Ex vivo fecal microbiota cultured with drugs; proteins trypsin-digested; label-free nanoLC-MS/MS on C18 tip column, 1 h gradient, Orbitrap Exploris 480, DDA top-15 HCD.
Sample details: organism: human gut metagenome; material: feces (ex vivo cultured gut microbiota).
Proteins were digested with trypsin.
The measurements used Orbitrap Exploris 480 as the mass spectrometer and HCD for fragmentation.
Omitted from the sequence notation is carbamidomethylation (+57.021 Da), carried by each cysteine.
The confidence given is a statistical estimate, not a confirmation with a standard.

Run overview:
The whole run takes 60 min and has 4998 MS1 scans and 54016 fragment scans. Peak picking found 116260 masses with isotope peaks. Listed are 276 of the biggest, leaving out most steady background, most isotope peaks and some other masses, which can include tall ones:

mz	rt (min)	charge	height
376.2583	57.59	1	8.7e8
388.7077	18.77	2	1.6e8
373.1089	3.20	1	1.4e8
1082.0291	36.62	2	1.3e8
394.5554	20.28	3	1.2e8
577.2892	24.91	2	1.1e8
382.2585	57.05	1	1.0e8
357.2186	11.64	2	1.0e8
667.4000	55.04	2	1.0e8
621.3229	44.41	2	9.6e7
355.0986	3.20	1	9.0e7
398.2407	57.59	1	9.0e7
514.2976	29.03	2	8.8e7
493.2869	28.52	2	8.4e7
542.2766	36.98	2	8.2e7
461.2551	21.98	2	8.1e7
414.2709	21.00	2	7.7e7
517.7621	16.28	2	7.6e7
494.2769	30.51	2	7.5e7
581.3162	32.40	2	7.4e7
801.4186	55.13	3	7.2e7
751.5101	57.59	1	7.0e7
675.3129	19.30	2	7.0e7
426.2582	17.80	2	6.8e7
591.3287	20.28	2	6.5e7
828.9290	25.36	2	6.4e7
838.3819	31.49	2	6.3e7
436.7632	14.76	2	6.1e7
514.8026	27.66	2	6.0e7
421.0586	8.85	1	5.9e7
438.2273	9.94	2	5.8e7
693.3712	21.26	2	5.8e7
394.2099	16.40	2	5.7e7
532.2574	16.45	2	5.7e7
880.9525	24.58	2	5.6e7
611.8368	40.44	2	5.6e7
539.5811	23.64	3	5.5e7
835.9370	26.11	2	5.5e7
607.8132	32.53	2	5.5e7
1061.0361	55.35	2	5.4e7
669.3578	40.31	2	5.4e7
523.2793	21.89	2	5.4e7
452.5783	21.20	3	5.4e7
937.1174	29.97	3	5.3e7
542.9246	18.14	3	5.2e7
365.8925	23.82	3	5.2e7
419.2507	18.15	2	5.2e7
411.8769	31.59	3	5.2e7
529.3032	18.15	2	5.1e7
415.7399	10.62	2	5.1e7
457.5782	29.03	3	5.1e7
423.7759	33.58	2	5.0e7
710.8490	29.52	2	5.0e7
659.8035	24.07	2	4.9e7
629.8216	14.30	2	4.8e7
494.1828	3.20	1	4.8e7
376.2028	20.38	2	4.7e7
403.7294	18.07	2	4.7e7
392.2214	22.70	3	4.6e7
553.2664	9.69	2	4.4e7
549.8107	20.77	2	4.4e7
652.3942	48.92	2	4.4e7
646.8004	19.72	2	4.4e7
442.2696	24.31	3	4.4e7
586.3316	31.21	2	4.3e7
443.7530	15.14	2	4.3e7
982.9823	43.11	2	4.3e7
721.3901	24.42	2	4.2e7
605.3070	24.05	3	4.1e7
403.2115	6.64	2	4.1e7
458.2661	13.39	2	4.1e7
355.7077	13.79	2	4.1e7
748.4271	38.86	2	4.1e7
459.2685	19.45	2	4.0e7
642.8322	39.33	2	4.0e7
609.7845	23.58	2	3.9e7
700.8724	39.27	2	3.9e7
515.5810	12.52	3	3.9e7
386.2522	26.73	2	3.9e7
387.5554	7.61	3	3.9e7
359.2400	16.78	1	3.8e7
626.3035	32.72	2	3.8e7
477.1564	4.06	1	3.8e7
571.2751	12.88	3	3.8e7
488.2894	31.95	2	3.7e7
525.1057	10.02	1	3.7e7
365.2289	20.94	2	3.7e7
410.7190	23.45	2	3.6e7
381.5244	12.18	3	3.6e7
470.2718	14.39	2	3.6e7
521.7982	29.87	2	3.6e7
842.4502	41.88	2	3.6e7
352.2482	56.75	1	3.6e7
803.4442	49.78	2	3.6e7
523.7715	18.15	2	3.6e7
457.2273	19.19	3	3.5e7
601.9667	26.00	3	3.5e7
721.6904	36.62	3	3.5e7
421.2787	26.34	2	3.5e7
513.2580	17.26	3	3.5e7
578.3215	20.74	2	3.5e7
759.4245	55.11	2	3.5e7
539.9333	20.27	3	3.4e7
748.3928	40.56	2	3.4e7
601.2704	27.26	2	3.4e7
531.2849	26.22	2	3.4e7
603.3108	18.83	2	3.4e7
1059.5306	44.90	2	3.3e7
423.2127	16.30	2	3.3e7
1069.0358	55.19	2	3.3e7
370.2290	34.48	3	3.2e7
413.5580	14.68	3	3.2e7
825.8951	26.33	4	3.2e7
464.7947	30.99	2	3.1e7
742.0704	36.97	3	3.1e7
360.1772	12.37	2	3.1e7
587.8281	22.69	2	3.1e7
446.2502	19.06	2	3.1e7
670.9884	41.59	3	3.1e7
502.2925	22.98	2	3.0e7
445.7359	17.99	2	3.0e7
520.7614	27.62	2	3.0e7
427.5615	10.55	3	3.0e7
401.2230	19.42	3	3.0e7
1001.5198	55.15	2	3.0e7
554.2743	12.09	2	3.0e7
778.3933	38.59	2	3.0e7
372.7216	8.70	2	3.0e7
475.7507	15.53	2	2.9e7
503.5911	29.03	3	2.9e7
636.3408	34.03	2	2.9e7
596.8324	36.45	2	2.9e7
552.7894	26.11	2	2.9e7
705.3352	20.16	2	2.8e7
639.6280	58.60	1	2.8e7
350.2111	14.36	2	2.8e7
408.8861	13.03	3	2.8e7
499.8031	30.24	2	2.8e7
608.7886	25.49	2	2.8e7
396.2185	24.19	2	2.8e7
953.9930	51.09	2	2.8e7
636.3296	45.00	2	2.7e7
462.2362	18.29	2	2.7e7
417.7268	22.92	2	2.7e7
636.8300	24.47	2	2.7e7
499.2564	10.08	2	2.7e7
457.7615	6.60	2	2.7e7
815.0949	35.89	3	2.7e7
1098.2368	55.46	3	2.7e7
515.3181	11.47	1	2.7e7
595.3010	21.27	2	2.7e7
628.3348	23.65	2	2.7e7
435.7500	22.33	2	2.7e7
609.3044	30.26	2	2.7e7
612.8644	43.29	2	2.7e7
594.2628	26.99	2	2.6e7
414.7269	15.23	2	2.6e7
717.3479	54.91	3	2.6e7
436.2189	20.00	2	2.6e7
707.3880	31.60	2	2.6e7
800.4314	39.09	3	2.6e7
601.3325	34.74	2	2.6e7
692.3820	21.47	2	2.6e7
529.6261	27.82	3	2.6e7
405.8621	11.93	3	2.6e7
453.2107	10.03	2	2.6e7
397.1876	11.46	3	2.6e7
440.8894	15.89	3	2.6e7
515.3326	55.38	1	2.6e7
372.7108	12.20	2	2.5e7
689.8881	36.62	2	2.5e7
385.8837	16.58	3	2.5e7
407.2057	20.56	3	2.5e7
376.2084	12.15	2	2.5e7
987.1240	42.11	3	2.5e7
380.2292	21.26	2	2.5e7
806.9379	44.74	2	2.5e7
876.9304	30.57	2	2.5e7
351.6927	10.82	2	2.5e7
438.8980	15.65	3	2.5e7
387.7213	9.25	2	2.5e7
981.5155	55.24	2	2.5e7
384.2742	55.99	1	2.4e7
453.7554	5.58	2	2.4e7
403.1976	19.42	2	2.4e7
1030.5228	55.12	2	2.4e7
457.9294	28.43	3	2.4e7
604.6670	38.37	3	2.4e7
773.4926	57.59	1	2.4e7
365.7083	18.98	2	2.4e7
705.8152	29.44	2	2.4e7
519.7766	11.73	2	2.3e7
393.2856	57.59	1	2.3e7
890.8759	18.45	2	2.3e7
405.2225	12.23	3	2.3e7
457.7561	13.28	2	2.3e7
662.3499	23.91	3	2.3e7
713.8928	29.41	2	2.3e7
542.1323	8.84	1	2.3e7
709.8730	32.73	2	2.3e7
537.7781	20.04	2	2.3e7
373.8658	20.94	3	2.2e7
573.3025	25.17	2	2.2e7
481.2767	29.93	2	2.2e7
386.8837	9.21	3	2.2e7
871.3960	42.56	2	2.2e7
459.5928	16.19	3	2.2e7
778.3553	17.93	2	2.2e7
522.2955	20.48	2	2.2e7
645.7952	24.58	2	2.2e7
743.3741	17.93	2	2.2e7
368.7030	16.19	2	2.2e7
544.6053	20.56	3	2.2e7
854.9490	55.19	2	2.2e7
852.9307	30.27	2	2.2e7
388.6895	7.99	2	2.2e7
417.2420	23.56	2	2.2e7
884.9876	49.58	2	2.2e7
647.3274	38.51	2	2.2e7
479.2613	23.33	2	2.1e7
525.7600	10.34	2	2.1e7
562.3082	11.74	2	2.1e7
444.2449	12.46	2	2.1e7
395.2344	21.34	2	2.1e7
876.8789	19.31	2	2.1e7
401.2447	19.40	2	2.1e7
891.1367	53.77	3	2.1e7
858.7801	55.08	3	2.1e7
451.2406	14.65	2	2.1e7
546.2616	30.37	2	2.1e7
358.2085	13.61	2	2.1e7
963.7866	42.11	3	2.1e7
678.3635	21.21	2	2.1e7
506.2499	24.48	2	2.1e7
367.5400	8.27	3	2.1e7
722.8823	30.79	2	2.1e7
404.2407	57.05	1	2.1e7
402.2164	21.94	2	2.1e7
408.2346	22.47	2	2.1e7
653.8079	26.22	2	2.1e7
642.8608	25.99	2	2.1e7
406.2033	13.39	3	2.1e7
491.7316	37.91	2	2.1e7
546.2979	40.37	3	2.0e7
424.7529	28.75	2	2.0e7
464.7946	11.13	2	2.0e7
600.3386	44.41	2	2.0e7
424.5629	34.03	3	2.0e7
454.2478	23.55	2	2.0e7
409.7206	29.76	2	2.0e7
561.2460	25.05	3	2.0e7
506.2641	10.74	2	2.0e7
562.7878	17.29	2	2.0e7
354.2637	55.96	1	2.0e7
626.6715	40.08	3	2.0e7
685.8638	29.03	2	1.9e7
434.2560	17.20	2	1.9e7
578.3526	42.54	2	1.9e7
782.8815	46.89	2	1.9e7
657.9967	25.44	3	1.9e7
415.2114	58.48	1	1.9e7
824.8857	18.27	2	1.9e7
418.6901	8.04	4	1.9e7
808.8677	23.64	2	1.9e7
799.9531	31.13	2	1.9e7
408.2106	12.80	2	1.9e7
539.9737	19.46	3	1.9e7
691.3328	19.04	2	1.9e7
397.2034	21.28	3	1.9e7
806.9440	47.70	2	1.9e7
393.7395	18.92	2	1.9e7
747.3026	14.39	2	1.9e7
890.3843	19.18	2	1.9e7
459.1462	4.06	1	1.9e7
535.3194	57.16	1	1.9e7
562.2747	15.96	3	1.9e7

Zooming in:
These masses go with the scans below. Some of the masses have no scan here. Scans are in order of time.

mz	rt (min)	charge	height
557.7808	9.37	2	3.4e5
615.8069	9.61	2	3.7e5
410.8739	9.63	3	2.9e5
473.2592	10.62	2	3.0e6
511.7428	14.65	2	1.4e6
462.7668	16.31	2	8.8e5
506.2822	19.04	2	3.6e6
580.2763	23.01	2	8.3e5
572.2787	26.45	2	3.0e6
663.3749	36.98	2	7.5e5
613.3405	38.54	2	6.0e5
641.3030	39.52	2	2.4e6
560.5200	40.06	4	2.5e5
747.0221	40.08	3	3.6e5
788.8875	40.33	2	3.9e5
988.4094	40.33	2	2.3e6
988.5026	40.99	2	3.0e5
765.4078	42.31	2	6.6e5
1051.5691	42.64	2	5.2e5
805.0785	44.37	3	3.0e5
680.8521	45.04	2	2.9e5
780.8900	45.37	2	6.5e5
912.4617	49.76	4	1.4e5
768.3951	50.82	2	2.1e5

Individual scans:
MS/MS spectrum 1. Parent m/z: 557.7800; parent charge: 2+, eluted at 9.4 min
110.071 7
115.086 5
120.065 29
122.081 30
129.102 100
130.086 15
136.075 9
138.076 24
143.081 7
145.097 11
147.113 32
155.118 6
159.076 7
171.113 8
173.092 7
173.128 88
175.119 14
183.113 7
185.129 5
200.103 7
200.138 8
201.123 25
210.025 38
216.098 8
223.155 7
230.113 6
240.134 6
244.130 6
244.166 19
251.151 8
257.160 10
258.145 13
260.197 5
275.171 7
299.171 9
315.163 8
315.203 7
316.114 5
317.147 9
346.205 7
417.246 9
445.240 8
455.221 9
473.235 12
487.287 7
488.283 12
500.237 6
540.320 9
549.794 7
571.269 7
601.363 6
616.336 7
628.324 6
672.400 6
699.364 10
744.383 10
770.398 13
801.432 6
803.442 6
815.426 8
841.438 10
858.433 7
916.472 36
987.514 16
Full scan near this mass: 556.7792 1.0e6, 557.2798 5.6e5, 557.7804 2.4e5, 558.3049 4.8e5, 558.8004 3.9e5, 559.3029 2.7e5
Ions assigned: -
Leading candidate: unknown

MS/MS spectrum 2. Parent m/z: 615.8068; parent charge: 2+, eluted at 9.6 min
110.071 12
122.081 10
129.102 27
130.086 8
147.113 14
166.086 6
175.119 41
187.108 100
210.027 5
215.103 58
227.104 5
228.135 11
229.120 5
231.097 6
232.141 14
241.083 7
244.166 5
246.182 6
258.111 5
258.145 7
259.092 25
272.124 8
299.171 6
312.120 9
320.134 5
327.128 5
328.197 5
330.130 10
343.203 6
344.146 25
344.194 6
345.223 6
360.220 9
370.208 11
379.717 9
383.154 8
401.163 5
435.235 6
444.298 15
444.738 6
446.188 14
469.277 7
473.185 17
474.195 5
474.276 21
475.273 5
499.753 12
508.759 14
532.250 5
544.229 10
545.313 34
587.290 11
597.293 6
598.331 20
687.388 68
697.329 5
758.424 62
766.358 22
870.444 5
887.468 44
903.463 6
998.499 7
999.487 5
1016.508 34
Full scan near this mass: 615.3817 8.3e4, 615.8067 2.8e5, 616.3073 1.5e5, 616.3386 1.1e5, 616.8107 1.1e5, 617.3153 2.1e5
Ions assigned: y1+ +R at 175.119 | y4+ +GNK at 474.276 | y5+ +A at 545.313 | y7+ +AA at 687.388 | y7++ at 344.194 | y8+ +A at 758.424 | y8++ at 379.717 | y9+ +E at 887.468 | y10+ +E at 1016.508 | y10++ at 508.759 | b2+ +DV at 215.103 | b3+ +E at 344.146 | b4+ +E at 473.185 | b5+ +A at 544.229 | y9-NH3+ at 870.444 | y9-H2O++ at 435.235 | y10-H2O+ at 998.499 | y10-NH3+ at 999.487 | y10-H2O++ at 499.753 | a2+ at 187.108 | int(VE) at 229.120 | int(EE-CO) at 231.097 | int(EE-H2O) at 241.083 | int(EE) at 259.092 | int(EAA) at 272.124 | int(EEA-H2O) at 312.120 | int(EEA) at 330.130 | int(EEAA) at 401.163
Leading candidate: DVEEAAAAGNKR, near certain

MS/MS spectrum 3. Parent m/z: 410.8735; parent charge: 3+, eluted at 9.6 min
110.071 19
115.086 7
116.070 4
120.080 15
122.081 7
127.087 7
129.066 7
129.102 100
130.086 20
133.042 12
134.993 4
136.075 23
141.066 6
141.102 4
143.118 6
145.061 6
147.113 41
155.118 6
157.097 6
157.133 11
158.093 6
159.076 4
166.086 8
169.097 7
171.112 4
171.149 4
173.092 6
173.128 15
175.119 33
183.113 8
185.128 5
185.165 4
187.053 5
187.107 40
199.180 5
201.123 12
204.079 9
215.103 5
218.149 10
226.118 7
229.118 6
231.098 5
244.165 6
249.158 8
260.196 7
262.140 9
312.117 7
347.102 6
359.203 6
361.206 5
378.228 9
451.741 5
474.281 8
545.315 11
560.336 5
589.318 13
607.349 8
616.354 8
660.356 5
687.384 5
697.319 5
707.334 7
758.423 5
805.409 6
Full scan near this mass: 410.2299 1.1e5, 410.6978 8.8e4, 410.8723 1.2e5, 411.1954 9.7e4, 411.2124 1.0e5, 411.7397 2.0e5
The same neutral mass as scan 2, at another charge and at about the same time. The peaks in common include scan 2's b2+, y1+, y4+, y5+, y7+ and y8+.
Ions assigned: y1+ +R at 175.119 | y4+ +GNK at 474.281 | y5+ +A at 545.315 | y6+ +A at 616.354 | y7+ +A at 687.384 | y8+ +A at 758.423 | b2+ +DV at 215.103 | y1-NH3+ at 158.093 | a2+ at 187.107
Leading candidate: DVEEAAAAGNKR, near certain

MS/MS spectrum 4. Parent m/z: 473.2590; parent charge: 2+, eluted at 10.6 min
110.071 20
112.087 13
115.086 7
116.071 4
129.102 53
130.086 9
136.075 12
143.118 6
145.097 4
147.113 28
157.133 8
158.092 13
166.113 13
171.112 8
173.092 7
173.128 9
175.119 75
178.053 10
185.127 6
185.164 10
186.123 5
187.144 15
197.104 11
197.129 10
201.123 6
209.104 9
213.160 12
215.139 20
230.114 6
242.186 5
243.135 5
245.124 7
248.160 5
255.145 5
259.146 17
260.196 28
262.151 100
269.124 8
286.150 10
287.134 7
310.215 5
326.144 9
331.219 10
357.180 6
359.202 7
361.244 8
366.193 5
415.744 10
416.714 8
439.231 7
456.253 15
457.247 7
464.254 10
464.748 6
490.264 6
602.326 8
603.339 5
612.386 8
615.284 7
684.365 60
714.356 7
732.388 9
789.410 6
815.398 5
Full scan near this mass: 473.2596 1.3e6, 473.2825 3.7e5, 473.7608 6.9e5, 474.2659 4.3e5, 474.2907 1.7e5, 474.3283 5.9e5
Ions assigned: y1+ +R at 175.119 | y2+ +S at 262.151 | y4+ +ID at 490.264 | y5+ +I at 603.339 | y6+ +E at 732.388 | b4+ at 456.253 | b6+ +ID at 684.365 | y1-NH3+ at 158.092 | y2-NH3+ at 245.124 | b2-NH3+ at 197.104 | b3-NH3+ at 326.144 | b4-NH3+ at 439.231 | precursor-H2O++ at 464.254 | precursor-NH3++ at 464.748 | immonium R-NH3 at 112.087
Leading candidate: GREIIDSR, likely or GREILDSR, long shot
I/L variants: identical fragment masses.

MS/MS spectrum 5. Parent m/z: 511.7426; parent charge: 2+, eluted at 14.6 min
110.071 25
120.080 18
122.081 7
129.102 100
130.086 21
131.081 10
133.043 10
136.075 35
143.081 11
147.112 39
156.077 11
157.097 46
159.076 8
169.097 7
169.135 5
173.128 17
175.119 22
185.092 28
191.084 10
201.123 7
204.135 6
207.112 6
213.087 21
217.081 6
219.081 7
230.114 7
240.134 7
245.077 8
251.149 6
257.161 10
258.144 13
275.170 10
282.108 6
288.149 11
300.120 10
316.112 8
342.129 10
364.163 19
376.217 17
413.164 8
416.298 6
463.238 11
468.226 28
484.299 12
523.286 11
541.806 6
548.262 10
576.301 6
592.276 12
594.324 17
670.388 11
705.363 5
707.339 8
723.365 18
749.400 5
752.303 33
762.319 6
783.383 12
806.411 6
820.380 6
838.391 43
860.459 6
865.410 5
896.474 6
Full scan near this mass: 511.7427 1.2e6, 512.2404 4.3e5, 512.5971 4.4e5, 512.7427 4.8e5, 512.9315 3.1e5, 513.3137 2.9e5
Ions assigned: y1+ +K at 147.112 | y2+ +Q at 275.170 | y3+ +T at 376.217 | y4+ +F at 523.286 | y5+ +A at 594.324 | y6+ +E at 723.365 | y7+ +D at 838.391 | y8++ +P at 468.226 | b2+ +SP at 185.092 | b3+ +D at 300.120 | y1-H2O+ at 129.102 | y1-NH3+ at 130.086 | y2-H2O+ at 257.161 | y2-NH3+ at 258.144 | y7-H2O+ at 820.380 | b3-H2O+ at 282.108 | a2+ at 157.097 | int(DEA) at 316.112 | int(PDE) at 342.129 | int(PDEA) at 413.164 | immonium F at 120.080
Leading candidate: SPDEAFTQK, near certain

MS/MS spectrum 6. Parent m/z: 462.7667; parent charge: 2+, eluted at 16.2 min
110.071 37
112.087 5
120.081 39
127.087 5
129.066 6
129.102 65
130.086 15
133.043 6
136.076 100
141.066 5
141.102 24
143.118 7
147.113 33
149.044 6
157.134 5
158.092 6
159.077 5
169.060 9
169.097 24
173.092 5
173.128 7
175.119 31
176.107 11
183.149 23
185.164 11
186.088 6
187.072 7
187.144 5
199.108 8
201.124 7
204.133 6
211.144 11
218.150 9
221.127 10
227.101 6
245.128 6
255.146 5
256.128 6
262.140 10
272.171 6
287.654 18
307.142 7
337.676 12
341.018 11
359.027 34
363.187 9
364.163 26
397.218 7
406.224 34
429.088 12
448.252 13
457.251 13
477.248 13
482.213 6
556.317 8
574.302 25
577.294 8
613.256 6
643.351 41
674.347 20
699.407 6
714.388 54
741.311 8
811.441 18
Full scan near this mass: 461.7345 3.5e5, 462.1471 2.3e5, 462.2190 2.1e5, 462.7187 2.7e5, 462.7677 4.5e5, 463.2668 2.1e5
Ions assigned: y1+ +R at 175.119 | y2+ +P at 272.171 | y4+ +NA at 457.251 | y5+ +V at 556.317 | y6+ +S at 643.351 | y7+ +A at 714.388 | y8+ +P at 811.441 | y8++ at 406.224 | b2+ +LP at 211.144 | y1-NH3+ at 158.092 | y2-NH3+ at 255.146 | y8-H2O++ at 397.218 | a2+ at 183.149 | int(PAS) at 256.128 | immonium R-NH3 at 112.087
Leading candidate: LPASVNAPR, near certain

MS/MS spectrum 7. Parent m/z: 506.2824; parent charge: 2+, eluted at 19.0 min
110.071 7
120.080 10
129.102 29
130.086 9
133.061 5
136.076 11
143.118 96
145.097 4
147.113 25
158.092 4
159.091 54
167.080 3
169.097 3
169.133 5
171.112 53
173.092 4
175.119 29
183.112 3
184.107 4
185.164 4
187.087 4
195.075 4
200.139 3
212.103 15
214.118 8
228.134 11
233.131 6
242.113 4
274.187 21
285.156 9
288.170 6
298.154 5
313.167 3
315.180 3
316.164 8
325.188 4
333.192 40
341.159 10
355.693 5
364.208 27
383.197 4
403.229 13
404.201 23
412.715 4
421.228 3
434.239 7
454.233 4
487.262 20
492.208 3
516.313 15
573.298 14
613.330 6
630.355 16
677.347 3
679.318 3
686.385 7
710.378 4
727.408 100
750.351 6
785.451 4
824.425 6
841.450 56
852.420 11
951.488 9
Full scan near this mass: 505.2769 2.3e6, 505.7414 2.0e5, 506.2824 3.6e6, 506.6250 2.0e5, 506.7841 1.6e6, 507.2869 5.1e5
Ions assigned: y1+ +R at 175.119 | y2+ +V at 274.187 | y3+ +E at 403.229 | y4+ +I at 516.313 | y5+ +N at 630.355 | y6+ +P at 727.408 | y6++ at 364.208 | y7+ +N at 841.450 | y7++ at 421.228 | b2+ +AV at 171.112 | b3+ +N at 285.156 | y1-NH3+ at 158.092 | y5-NH3+ at 613.330 | y6-NH3+ at 710.378 | y6-NH3++ at 355.693 | y7-NH3+ at 824.425 | y7-NH3++ at 412.715 | a2+ at 143.118 | int(NP-CO) at 184.107 | int(NI-CO) at 200.139 | int(NP) at 212.103 | int(VN) at 214.118 | int(NI) at 228.134 | int(PNI) at 325.188
Leading candidate: AVNPNIEVR, near certain

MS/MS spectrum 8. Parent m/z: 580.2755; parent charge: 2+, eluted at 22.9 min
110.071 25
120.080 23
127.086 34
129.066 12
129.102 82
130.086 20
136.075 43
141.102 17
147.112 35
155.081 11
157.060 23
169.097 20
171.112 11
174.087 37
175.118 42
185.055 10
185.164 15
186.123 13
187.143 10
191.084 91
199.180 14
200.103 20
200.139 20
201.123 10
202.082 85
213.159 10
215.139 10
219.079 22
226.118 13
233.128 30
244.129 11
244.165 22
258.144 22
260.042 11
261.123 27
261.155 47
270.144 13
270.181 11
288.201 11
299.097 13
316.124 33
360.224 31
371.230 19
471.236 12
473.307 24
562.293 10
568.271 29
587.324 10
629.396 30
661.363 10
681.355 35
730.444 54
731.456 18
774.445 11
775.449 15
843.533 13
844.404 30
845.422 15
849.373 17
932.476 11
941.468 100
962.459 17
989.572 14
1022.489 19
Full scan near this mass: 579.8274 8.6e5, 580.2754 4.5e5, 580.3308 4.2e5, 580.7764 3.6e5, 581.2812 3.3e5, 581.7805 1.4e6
Ions assigned: y1+ +R at 175.118 | y4+ +YTE at 568.271 | y5+ +I at 681.355 | y7+ +PY at 941.468 | y7++ at 471.236 | b2+ +M(+15.99)A at 219.079 | b2-CH4SO+ at 155.081 | a2+ at 191.084 | immonium Y at 136.075
Leading candidate: M(+15.99)APYIYTER, near certain

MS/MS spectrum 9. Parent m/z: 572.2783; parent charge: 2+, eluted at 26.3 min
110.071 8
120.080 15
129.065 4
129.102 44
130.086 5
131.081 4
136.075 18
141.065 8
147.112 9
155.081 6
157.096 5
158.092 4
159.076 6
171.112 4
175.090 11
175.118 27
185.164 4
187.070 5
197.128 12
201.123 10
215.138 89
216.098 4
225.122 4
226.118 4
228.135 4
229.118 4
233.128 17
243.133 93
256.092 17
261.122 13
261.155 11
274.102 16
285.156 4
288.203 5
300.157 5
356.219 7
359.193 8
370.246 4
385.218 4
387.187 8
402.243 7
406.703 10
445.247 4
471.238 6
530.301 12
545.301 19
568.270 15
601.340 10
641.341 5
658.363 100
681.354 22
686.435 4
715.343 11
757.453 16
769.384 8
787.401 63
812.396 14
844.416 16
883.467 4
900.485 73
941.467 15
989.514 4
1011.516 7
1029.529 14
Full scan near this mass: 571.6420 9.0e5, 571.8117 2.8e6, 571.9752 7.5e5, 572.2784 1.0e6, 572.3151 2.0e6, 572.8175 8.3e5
Against scan 8, this peptide measures about 15.99 Da lighter. Recurring here: that scan's y1+, y4+, y5+, y7+ and y7++.
Ions assigned: y1+ +R at 175.118 | y4+ +YTE at 568.270 | y5+ +I at 681.354 | y6+ +Y at 844.416 | y7+ +P at 941.467 | y7++ at 471.238 | y1-NH3+ at 158.092 | a2+ at 175.090 | immonium Y at 136.075
Leading candidate: MAPYIYTER, very likely

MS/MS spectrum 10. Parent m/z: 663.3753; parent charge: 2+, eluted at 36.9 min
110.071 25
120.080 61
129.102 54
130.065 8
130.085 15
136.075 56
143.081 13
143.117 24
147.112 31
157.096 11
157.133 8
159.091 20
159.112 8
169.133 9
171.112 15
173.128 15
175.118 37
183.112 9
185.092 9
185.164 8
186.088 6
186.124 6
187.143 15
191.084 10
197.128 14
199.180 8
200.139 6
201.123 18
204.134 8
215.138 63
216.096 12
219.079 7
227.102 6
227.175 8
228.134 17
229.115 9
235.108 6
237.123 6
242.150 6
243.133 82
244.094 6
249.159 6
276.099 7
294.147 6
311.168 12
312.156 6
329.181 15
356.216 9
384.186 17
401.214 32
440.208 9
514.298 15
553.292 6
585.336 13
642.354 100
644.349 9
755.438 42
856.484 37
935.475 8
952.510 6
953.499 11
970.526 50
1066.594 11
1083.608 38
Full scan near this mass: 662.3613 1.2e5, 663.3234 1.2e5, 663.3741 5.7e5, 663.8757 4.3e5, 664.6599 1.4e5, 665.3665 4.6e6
Ions assigned: y1+ +R at 175.118 | y3+ +PE at 401.214 | y4+ +L at 514.298 | y5+ +A at 585.336 | y6+ +G at 642.354 | y7+ +L at 755.438 | y8+ +T at 856.484 | y9+ +N at 970.526 | y10+ +L at 1083.608 | b2+ +LE at 243.133 | b3+ +L at 356.216 | y3-NH3+ at 384.186 | y9-H2O+ at 952.510 | y9-NH3+ at 953.499 | y10-NH3+ at 1066.594 | b5-H2O+ at 553.292 | a2+ at 215.138 | int(LG-CO) at 143.117 | int(LG) at 171.112 | int(LN-CO) at 200.139 | int(NT) at 216.096 | int(PE) at 227.102 | int(LN) at 228.134 | int(LGA) at 242.150 | int(LNT-H2O) at 311.168 | int(LNT) at 329.181
Leading candidate: LELNTLGALPER, near certain

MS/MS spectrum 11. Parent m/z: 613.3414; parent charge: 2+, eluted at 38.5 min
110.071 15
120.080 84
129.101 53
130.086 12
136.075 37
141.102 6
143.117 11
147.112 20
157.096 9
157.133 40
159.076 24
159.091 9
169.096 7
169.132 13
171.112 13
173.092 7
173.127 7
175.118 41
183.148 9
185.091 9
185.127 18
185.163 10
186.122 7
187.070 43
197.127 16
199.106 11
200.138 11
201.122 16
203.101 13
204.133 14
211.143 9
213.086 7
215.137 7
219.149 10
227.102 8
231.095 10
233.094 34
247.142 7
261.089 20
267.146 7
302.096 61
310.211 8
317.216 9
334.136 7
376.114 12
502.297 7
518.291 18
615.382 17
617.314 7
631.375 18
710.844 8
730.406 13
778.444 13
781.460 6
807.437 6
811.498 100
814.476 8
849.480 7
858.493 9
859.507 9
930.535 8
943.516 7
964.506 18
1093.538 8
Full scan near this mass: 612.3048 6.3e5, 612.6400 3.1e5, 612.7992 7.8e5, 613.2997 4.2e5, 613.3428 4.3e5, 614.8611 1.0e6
Ions assigned: y1+ +R at 175.118 | y4+ +IVD at 502.297 | y5+ +I at 615.382 | y7+ +PV at 811.498 | b2+ +DA at 187.070 | b3+ +D at 302.096 | a2+ at 159.076 | int(IPV) at 310.211
Leading candidate: DADIPVIIVDR, near certain

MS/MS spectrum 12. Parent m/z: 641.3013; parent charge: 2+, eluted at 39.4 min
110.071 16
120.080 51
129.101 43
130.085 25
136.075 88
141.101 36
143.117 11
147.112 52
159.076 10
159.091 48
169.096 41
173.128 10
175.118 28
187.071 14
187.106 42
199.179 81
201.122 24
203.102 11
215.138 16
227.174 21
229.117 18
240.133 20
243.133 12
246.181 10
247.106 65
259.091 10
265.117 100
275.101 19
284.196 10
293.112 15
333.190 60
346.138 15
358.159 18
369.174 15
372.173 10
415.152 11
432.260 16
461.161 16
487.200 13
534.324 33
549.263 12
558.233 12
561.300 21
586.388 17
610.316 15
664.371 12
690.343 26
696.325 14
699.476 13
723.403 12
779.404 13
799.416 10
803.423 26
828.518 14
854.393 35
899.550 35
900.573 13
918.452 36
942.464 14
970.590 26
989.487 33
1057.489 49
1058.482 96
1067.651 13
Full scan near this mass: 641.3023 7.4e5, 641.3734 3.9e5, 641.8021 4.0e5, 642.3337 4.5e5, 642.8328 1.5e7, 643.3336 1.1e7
Ions assigned: y1+ +K at 147.112 | y2+ +W at 333.190 | y3+ +V at 432.260 | y4+ +E at 561.300 | y5+ +E at 690.343 | y6+ +L at 803.423 | y7+ +D at 918.452 | y8+ +A at 989.487 | b2+ +EY at 293.112 | y1-H2O+ at 129.101 | y1-NH3+ at 130.085 | b2-H2O+ at 275.101 | b3-H2O+ at 346.138 | b4-H2O+ at 461.161 | a2+ at 265.117 | int(DLE) at 358.159 | int(LEE) at 372.173 | int(DLEE) at 487.200 | immonium Y at 136.075 | immonium W at 159.091
Leading candidate: EYADLEEVWK, near certain

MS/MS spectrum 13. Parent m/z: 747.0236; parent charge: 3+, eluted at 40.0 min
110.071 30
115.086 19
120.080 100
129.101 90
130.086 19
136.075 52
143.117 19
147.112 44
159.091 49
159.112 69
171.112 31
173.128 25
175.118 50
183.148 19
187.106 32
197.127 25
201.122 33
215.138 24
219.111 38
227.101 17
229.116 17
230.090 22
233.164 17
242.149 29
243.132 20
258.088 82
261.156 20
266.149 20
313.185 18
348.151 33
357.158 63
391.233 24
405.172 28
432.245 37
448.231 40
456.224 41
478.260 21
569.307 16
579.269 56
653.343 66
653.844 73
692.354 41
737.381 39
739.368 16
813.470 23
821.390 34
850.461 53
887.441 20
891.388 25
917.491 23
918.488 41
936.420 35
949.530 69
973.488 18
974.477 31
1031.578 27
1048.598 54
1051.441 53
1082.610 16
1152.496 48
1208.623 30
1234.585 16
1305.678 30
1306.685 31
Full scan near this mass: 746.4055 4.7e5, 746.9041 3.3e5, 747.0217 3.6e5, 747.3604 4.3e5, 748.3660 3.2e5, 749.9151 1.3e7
Ions assigned: y1+ +R at 175.118 | y4+ +AMA at 448.231 | y5+ +M at 579.269 | y6+ +L at 692.354 | y7+ +E at 821.390 | y8+ +D at 936.420 | y9+ +D at 1051.441 | y10+ +T at 1152.496 | b8+ at 887.441 | b9+ +S at 974.477
Leading candidate: TGKKEDLDSLTDDELMAMAR, near certain

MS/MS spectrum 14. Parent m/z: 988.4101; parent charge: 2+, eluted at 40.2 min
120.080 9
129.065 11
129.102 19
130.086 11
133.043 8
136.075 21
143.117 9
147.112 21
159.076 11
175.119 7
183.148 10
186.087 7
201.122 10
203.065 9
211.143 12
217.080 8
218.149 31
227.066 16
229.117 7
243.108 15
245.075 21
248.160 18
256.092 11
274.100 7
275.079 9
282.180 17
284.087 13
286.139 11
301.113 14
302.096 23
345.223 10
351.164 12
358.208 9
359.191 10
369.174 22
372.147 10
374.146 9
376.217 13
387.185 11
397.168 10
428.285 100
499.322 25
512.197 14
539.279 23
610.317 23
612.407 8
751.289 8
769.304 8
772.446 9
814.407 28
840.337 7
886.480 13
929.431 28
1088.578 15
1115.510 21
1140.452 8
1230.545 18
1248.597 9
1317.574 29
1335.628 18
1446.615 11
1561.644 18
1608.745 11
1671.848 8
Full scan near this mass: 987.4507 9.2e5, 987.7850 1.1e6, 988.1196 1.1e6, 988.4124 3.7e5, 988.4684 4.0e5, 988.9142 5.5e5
Ions assigned: y1+ +K at 147.112 | y2+ +T at 248.160 | y3+ +Q at 376.217 | y4+ +Y at 539.279 | y5+ +A at 610.317 | y7+ +GF at 814.407 | y8+ +D at 929.431 | y9+ +W at 1115.510 | y10+ +D at 1230.545 | y11+ +S at 1317.574 | y12+ +E at 1446.615 | y13+ +D at 1561.644 | b2+ +ED at 245.075 | b3+ +G at 302.096 | y1-H2O+ at 129.102 | y1-NH3+ at 130.086 | y3-H2O+ at 358.208 | y3-NH3+ at 359.191 | b2-H2O+ at 227.066 | b3-H2O+ at 284.087 | b4-H2O+ at 397.168 | b5-H2O+ at 512.197 | a2+ at 217.080 | a3+ at 274.100 | int(LD-CO) at 201.122 | int(SD) at 203.065 | int(LD) at 229.117 | int(DGL) at 286.139 | immonium F at 120.080 | immonium Y at 136.075
Leading candidate: EDGLDESDWDGFAYQTK, near certain

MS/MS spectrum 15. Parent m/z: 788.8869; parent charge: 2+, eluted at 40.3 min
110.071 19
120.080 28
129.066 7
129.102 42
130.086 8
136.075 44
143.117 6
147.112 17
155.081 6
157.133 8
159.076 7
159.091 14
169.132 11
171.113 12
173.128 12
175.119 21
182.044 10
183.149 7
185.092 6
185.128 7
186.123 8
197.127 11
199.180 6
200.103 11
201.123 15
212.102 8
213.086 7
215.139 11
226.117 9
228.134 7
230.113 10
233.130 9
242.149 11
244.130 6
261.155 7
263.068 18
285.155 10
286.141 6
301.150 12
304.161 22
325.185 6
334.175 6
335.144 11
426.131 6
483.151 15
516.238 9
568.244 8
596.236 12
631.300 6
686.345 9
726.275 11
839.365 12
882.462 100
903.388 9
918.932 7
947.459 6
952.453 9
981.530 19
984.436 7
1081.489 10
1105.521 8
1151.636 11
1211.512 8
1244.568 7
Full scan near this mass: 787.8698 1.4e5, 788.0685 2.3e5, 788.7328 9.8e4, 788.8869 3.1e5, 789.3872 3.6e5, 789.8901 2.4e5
Ions assigned: y1+ +R at 175.119 | y2+ +E at 304.161 | y4+ +PD at 516.238 | y6+ +GL at 686.345 | y8+ +PV at 882.462 | y9+ +V at 981.530 | y11+ +GL at 1151.636 | b2+ +DM(+15.99) at 263.068 | b3+ +Y at 426.131 | b4+ +G at 483.151 | b5+ +L at 596.236 | a5+ at 568.244 | int(YGL) at 334.175 | immonium Y at 136.075
Leading candidate: DM(+15.99)YGLVPVGLPDER, near certain

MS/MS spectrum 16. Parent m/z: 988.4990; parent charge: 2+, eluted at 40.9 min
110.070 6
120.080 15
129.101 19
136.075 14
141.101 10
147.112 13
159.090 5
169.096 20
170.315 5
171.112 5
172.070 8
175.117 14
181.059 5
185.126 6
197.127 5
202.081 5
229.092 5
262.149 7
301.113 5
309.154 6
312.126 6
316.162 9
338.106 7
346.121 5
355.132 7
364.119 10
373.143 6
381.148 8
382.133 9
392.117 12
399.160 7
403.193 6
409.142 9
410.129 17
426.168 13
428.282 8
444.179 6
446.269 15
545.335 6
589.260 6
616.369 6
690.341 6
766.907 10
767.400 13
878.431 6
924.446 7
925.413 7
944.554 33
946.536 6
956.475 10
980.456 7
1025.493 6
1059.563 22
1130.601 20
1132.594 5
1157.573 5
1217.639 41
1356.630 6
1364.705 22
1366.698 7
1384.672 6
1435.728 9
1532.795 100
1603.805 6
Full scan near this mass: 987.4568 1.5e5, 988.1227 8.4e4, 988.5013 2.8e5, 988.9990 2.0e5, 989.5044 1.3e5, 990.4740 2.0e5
Ions assigned: y1+ +R at 175.117 | y2+ +S at 262.149 | y4+ +AL at 446.269 | y5+ +V at 545.335 | y6+ +A at 616.369 | y10+ at 944.554 | y11+ +D at 1059.563 | y12+ +A at 1130.601 | y13+ +S at 1217.639 | y14+ +F at 1364.705 | y15+ +A at 1435.728 | y16+ +P at 1532.795 | y16++ at 766.907 | b2+ +GN at 172.070 | b4+ +NS at 373.143 | b5+ +A at 444.179 | b4-H2O+ at 355.132 | b5-H2O+ at 426.168 | int(AP-CO) at 141.101 | int(AP) at 169.096 | int(AV) at 171.112 | int(LA) at 185.126 | int(NS) at 202.081 | int(NN) at 229.092 | int(ADGG) at 301.113 | int(PAF) at 316.162 | int(PAFS) at 403.193 | int(PAFSAD) at 589.260 | immonium F at 120.080
Leading candidate: GNNSAPAFSADGGTLAVALSR, near certain

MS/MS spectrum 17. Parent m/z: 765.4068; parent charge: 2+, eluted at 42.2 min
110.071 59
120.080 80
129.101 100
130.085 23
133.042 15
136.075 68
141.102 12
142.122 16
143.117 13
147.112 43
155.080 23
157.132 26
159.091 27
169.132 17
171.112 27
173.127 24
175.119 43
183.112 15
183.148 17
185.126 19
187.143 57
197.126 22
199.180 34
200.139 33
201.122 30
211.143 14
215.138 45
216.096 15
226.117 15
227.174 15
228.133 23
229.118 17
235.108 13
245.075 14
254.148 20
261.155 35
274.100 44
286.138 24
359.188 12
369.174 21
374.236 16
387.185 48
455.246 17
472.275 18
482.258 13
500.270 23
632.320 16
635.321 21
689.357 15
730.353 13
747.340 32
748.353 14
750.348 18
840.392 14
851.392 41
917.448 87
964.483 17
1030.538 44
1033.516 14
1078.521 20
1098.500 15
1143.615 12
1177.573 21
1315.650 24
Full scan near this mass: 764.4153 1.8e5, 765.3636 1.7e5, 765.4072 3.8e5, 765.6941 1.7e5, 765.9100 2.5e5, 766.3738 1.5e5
Ions assigned: y1+ +K at 147.112 | y2+ +N at 261.155 | y3+ +L at 374.236 | y5+ +EE at 632.320 | y6+ +D at 747.340 | y8+ +GI at 917.448 | y9+ +L at 1030.538 | y10+ +L at 1143.615 | y12+ +GD at 1315.650 | b2+ +LT at 215.138 | b4+ +GD at 387.185 | b5+ +L at 500.270 | y1-H2O+ at 129.101 | y1-NH3+ at 130.085 | b2-H2O+ at 197.126 | b3-H2O+ at 254.148 | b4-H2O+ at 369.174 | b5-H2O+ at 482.258 | a2+ at 187.143 | a4+ at 359.188 | a5+ at 472.275 | int(TGD) at 274.100 | int(GDL) at 286.138
Leading candidate: LTGDLLGIDEELNK, near certain
Apparently also in the isolation window: FSLPDQDGEQVNLTDFQGQR (3+), giving y1+ at 175.119 | b2+ at 235.108 | y5+ at 635.321 | y6+ at 750.348 | y7+ at 851.392 | y8+ at 964.483 | y9+ at 1078.521

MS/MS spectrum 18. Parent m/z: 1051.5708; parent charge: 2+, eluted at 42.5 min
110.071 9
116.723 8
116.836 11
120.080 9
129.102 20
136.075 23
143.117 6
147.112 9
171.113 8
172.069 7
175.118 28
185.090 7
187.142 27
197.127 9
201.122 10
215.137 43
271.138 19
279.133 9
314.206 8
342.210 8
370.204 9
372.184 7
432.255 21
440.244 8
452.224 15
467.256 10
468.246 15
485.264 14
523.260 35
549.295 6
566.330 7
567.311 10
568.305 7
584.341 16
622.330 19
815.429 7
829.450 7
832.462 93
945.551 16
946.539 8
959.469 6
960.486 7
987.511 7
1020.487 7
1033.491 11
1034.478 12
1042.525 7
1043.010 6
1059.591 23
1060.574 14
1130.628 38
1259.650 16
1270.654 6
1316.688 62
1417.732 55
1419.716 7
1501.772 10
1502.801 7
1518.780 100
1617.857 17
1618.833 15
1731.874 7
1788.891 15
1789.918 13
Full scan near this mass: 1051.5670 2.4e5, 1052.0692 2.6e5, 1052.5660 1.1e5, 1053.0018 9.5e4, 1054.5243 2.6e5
Ions assigned: y1+ +R at 175.118 | y3+ +NY at 452.224 | y4+ +A at 523.260 | y5+ +V at 622.330 | y7+ +PI at 832.462 | y8+ +L at 945.551 | y9+ +N at 1059.591 | y10+ +A at 1130.628 | y11+ +E at 1259.650 | y12+ +G at 1316.688 | y13+ +T at 1417.732 | y14+ +T at 1518.780 | y15+ +V at 1617.857 | y16+ +N at 1731.874 | y17+ +G at 1788.891 | b2+ +TL at 215.137 | b3+ +V at 314.206 | b5+ +GN at 485.264 | b6+ +V at 584.341 | b13+ at 1270.654 | y7-NH3+ at 815.429 | y14-NH3+ at 1501.772 | b2-H2O+ at 197.127 | b5-H2O+ at 467.256 | b5-NH3+ at 468.246 | b6-H2O+ at 566.330 | b6-NH3+ at 567.311 | a2+ at 187.142 | int(VA-CO) at 143.117 | int(VA) at 171.113 | int(GN) at 172.069 | int(VT) at 201.122 | int(VGN) at 271.138 | int(VGNV) at 370.204 | int(GNVT) at 372.184 | immonium Y at 136.075
Leading candidate: TLVGNVTTGEANLPIVANYR, near certain

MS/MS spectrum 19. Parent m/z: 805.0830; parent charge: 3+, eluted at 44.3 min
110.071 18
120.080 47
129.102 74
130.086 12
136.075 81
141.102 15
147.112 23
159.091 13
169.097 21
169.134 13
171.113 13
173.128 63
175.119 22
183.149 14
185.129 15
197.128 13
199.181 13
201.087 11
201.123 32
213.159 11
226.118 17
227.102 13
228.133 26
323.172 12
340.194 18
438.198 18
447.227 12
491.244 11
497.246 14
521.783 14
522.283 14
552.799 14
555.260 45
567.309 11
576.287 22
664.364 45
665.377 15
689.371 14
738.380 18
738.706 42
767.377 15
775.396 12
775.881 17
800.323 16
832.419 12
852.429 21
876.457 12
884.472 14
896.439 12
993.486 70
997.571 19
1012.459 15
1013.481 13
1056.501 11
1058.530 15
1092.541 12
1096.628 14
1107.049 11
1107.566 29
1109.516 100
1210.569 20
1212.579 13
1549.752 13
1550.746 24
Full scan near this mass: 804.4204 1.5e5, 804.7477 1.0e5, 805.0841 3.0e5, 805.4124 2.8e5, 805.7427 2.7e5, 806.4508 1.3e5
Ions assigned: y1+ +R at 175.119 | y5+ at 576.287 | y6+ +I at 689.371 | y7+ +Y at 852.429 | y8+ +C at 1012.459 | y9+ +P at 1109.516 | y9++ at 555.260 | y10+ +T at 1210.569 | y13+ +PNK at 1549.752 | y19++ at 1058.530 | y20++ +P at 1107.049 | b2+ +SL at 201.123 | a2+ at 173.128 | int(PAG) at 226.118 | int(PPAG) at 323.172 | int(PNK) at 340.194 | int(PPAGD) at 438.198 | int(PAGDIL) at 567.309 | immonium Y at 136.075 | immonium W at 159.091 | y13+ iso1 at 1550.746
Leading candidate: SLPPAGDILPNKTPCYITGWGR, very likely

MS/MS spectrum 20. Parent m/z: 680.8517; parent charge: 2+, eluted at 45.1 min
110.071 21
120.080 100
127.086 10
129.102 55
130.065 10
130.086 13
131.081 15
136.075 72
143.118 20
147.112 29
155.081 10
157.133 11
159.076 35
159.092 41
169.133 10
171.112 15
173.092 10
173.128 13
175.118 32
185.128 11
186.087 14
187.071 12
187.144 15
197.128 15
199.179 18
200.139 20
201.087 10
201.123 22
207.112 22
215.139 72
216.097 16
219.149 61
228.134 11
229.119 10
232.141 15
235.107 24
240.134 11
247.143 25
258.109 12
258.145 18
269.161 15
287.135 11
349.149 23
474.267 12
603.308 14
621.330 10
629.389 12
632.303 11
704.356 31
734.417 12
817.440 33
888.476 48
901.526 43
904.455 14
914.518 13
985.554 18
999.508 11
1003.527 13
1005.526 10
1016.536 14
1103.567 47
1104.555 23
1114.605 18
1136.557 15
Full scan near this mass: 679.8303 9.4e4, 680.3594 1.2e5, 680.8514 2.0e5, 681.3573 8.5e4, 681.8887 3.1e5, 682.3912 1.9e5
Ions assigned: y1+ +R at 175.118 | y2+ +G at 232.141 | y4+ +LE at 474.267 | y5+ +E at 603.308 | y6+ +T at 704.356 | y7+ +L at 817.440 | y8+ +A at 888.476 | y9+ +Q at 1016.536 | y10+ +S at 1103.567 | b2+ +SA at 159.076 | b3+ +V at 258.145 | y9-NH3+ at 999.508 | b3-H2O+ at 240.134 | a2+ at 131.081 | int(SQA) at 287.135
Leading candidate: SAVSQALTELEGR, very likely

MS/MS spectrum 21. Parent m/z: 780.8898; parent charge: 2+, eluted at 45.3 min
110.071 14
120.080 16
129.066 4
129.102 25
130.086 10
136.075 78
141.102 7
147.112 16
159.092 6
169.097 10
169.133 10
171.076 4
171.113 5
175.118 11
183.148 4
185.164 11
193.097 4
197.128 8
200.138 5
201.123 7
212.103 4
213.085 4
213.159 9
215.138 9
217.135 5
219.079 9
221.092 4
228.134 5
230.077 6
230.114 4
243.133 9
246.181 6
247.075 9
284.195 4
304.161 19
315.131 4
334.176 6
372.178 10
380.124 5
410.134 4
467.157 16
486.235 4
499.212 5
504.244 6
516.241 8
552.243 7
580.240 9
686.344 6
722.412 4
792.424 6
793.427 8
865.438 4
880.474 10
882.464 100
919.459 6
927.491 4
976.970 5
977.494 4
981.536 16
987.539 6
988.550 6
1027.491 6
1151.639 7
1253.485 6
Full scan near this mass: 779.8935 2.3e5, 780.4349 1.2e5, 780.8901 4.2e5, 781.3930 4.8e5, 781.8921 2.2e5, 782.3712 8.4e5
Against scan 15, this peptide measures about 15.99 Da lighter. The peaks in common include scan 15's y1+, y2+, y4+, y6+, y8+, y9+ and y11+. Moved by the same mass: scan 15's b2+ to 247.075, b3+ to 410.134, b4+ to 467.157, b5+ to 580.240.
Ions assigned: y1+ +R at 175.118 | y2+ +E at 304.161 | y4+ +PD at 516.241 | y6+ +GL at 686.344 | y8+ +PV at 882.464 | y9+ +V at 981.536 | y11+ +GL at 1151.639 | b2+ +DM at 247.075 | b3+ +Y at 410.134 | b4+ +G at 467.157 | b5+ +L at 580.240 | y4-NH3+ at 499.212 | y8-NH3+ at 865.438 | a2+ at 219.079 | a5+ at 552.243 | int(VP-CO) at 169.133 | int(GL) at 171.113 | int(LV-CO) at 185.164 | int(YG-CO) at 193.097 | int(VP) at 197.128 | int(PD) at 213.085 | int(LV) at 213.159 | int(YG) at 221.092 | int(YGL) at 334.176 | immonium Y at 136.075
Leading candidate: DMYGLVPVGLPDER, near certain

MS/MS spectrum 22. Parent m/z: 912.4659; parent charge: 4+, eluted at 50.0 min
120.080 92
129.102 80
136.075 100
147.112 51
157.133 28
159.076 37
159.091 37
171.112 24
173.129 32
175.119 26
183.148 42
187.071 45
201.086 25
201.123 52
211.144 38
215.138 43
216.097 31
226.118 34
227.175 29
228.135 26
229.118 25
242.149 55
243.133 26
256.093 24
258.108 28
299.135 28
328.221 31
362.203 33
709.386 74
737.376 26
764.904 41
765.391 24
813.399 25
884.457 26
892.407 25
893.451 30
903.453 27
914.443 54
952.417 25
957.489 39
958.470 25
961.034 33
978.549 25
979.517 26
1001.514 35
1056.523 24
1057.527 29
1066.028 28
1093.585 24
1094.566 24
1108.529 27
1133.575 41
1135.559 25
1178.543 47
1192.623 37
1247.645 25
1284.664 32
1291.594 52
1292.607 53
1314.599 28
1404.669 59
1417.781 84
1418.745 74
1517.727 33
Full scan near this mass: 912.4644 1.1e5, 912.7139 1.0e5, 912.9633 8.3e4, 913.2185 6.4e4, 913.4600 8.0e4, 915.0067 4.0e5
Ions assigned: y1+ +K at 147.112 | y3+ +SQ at 362.203 | y6+ +FEV at 737.376 | y9+ +DIK at 1093.585 | y12++ +PQV at 709.386 | y17++ at 1001.514 | b2+ +DA at 187.071 | b9+ at 952.417 | b12+ +PEI at 1291.594 | b13+ +L at 1404.669 | y1-H2O+ at 129.102 | y13-NH3++ at 764.904 | y15-NH3++ at 893.451 | y16-NH3++ at 957.489 | b3-H2O+ at 256.093 | b17-NH3++ at 914.443 | a2+ at 159.076 | immonium F at 120.080 | b12+ iso1 at 1292.607
Leading candidate: DASLEMPHAPEILLQAQQEQPQVDIKFEVSQK, very likely

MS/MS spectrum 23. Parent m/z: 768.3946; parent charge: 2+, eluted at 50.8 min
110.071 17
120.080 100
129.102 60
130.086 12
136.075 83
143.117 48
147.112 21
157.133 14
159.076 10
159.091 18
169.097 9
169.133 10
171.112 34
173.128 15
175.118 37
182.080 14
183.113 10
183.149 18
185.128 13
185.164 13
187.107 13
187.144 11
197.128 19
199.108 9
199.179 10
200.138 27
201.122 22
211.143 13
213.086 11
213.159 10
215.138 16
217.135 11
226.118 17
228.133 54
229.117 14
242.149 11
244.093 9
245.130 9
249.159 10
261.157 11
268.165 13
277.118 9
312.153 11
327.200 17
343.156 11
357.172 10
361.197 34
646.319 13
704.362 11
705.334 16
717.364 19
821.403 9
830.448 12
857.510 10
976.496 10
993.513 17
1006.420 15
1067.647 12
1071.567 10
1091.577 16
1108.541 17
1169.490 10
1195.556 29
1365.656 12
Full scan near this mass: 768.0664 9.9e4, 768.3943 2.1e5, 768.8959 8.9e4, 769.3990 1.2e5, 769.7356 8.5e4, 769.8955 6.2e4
Ions assigned: y1+ +R at 175.118 | y2+ +W at 361.197 | y5+ +LGD at 646.319 | y6+ +A at 717.364 | y7+ +I at 830.448 | y8+ +Y at 993.513 | y9+ +D at 1108.541 | y10+ +S at 1195.556 | y12+ +GL at 1365.656 | b2+ +AV at 171.112 | b3+ +G at 228.133 | y8-NH3+ at 976.496 | a2+ at 143.117 | a3+ at 200.138 | int(ALG) at 242.149 | immonium Y at 136.075 | immonium W at 159.091
Leading candidate: AVGLSDYIALGDWR, near certain

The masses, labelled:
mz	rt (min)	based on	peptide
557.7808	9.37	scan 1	unassigned
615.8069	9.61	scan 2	DVEEAAAAGNKR
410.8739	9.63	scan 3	DVEEAAAAGNKR
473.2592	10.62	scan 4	GREIIDSR (I or L uncertain)
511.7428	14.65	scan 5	SPDEAFTQK
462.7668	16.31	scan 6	LPASVNAPR
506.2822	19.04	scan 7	AVNPNIEVR
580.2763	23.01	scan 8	M(+15.99)APYIYTER
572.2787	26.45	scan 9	MAPYIYTER
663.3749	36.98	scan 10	LELNTLGALPER
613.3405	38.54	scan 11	DADIPVIIVDR
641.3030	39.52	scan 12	EYADLEEVWK
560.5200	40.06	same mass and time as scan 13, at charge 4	TGKKEDLDSLTDDELMAMAR
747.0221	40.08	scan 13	TGKKEDLDSLTDDELMAMAR
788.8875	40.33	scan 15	DM(+15.99)YGLVPVGLPDER
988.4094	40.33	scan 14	EDGLDESDWDGFAYQTK
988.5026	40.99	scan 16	GNNSAPAFSADGGTLAVALSR
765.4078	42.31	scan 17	LTGDLLGIDEELNK
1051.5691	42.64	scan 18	TLVGNVTTGEANLPIVANYR
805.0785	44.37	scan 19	SLPPAGDILPNKTPCYITGWGR
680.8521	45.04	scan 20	SAVSQALTELEGR
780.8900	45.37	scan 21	DMYGLVPVGLPDER
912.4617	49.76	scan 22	DASLEMPHAPEILLQAQQEQPQVDIKFEVSQK
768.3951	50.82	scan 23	AVGLSDYIALGDWR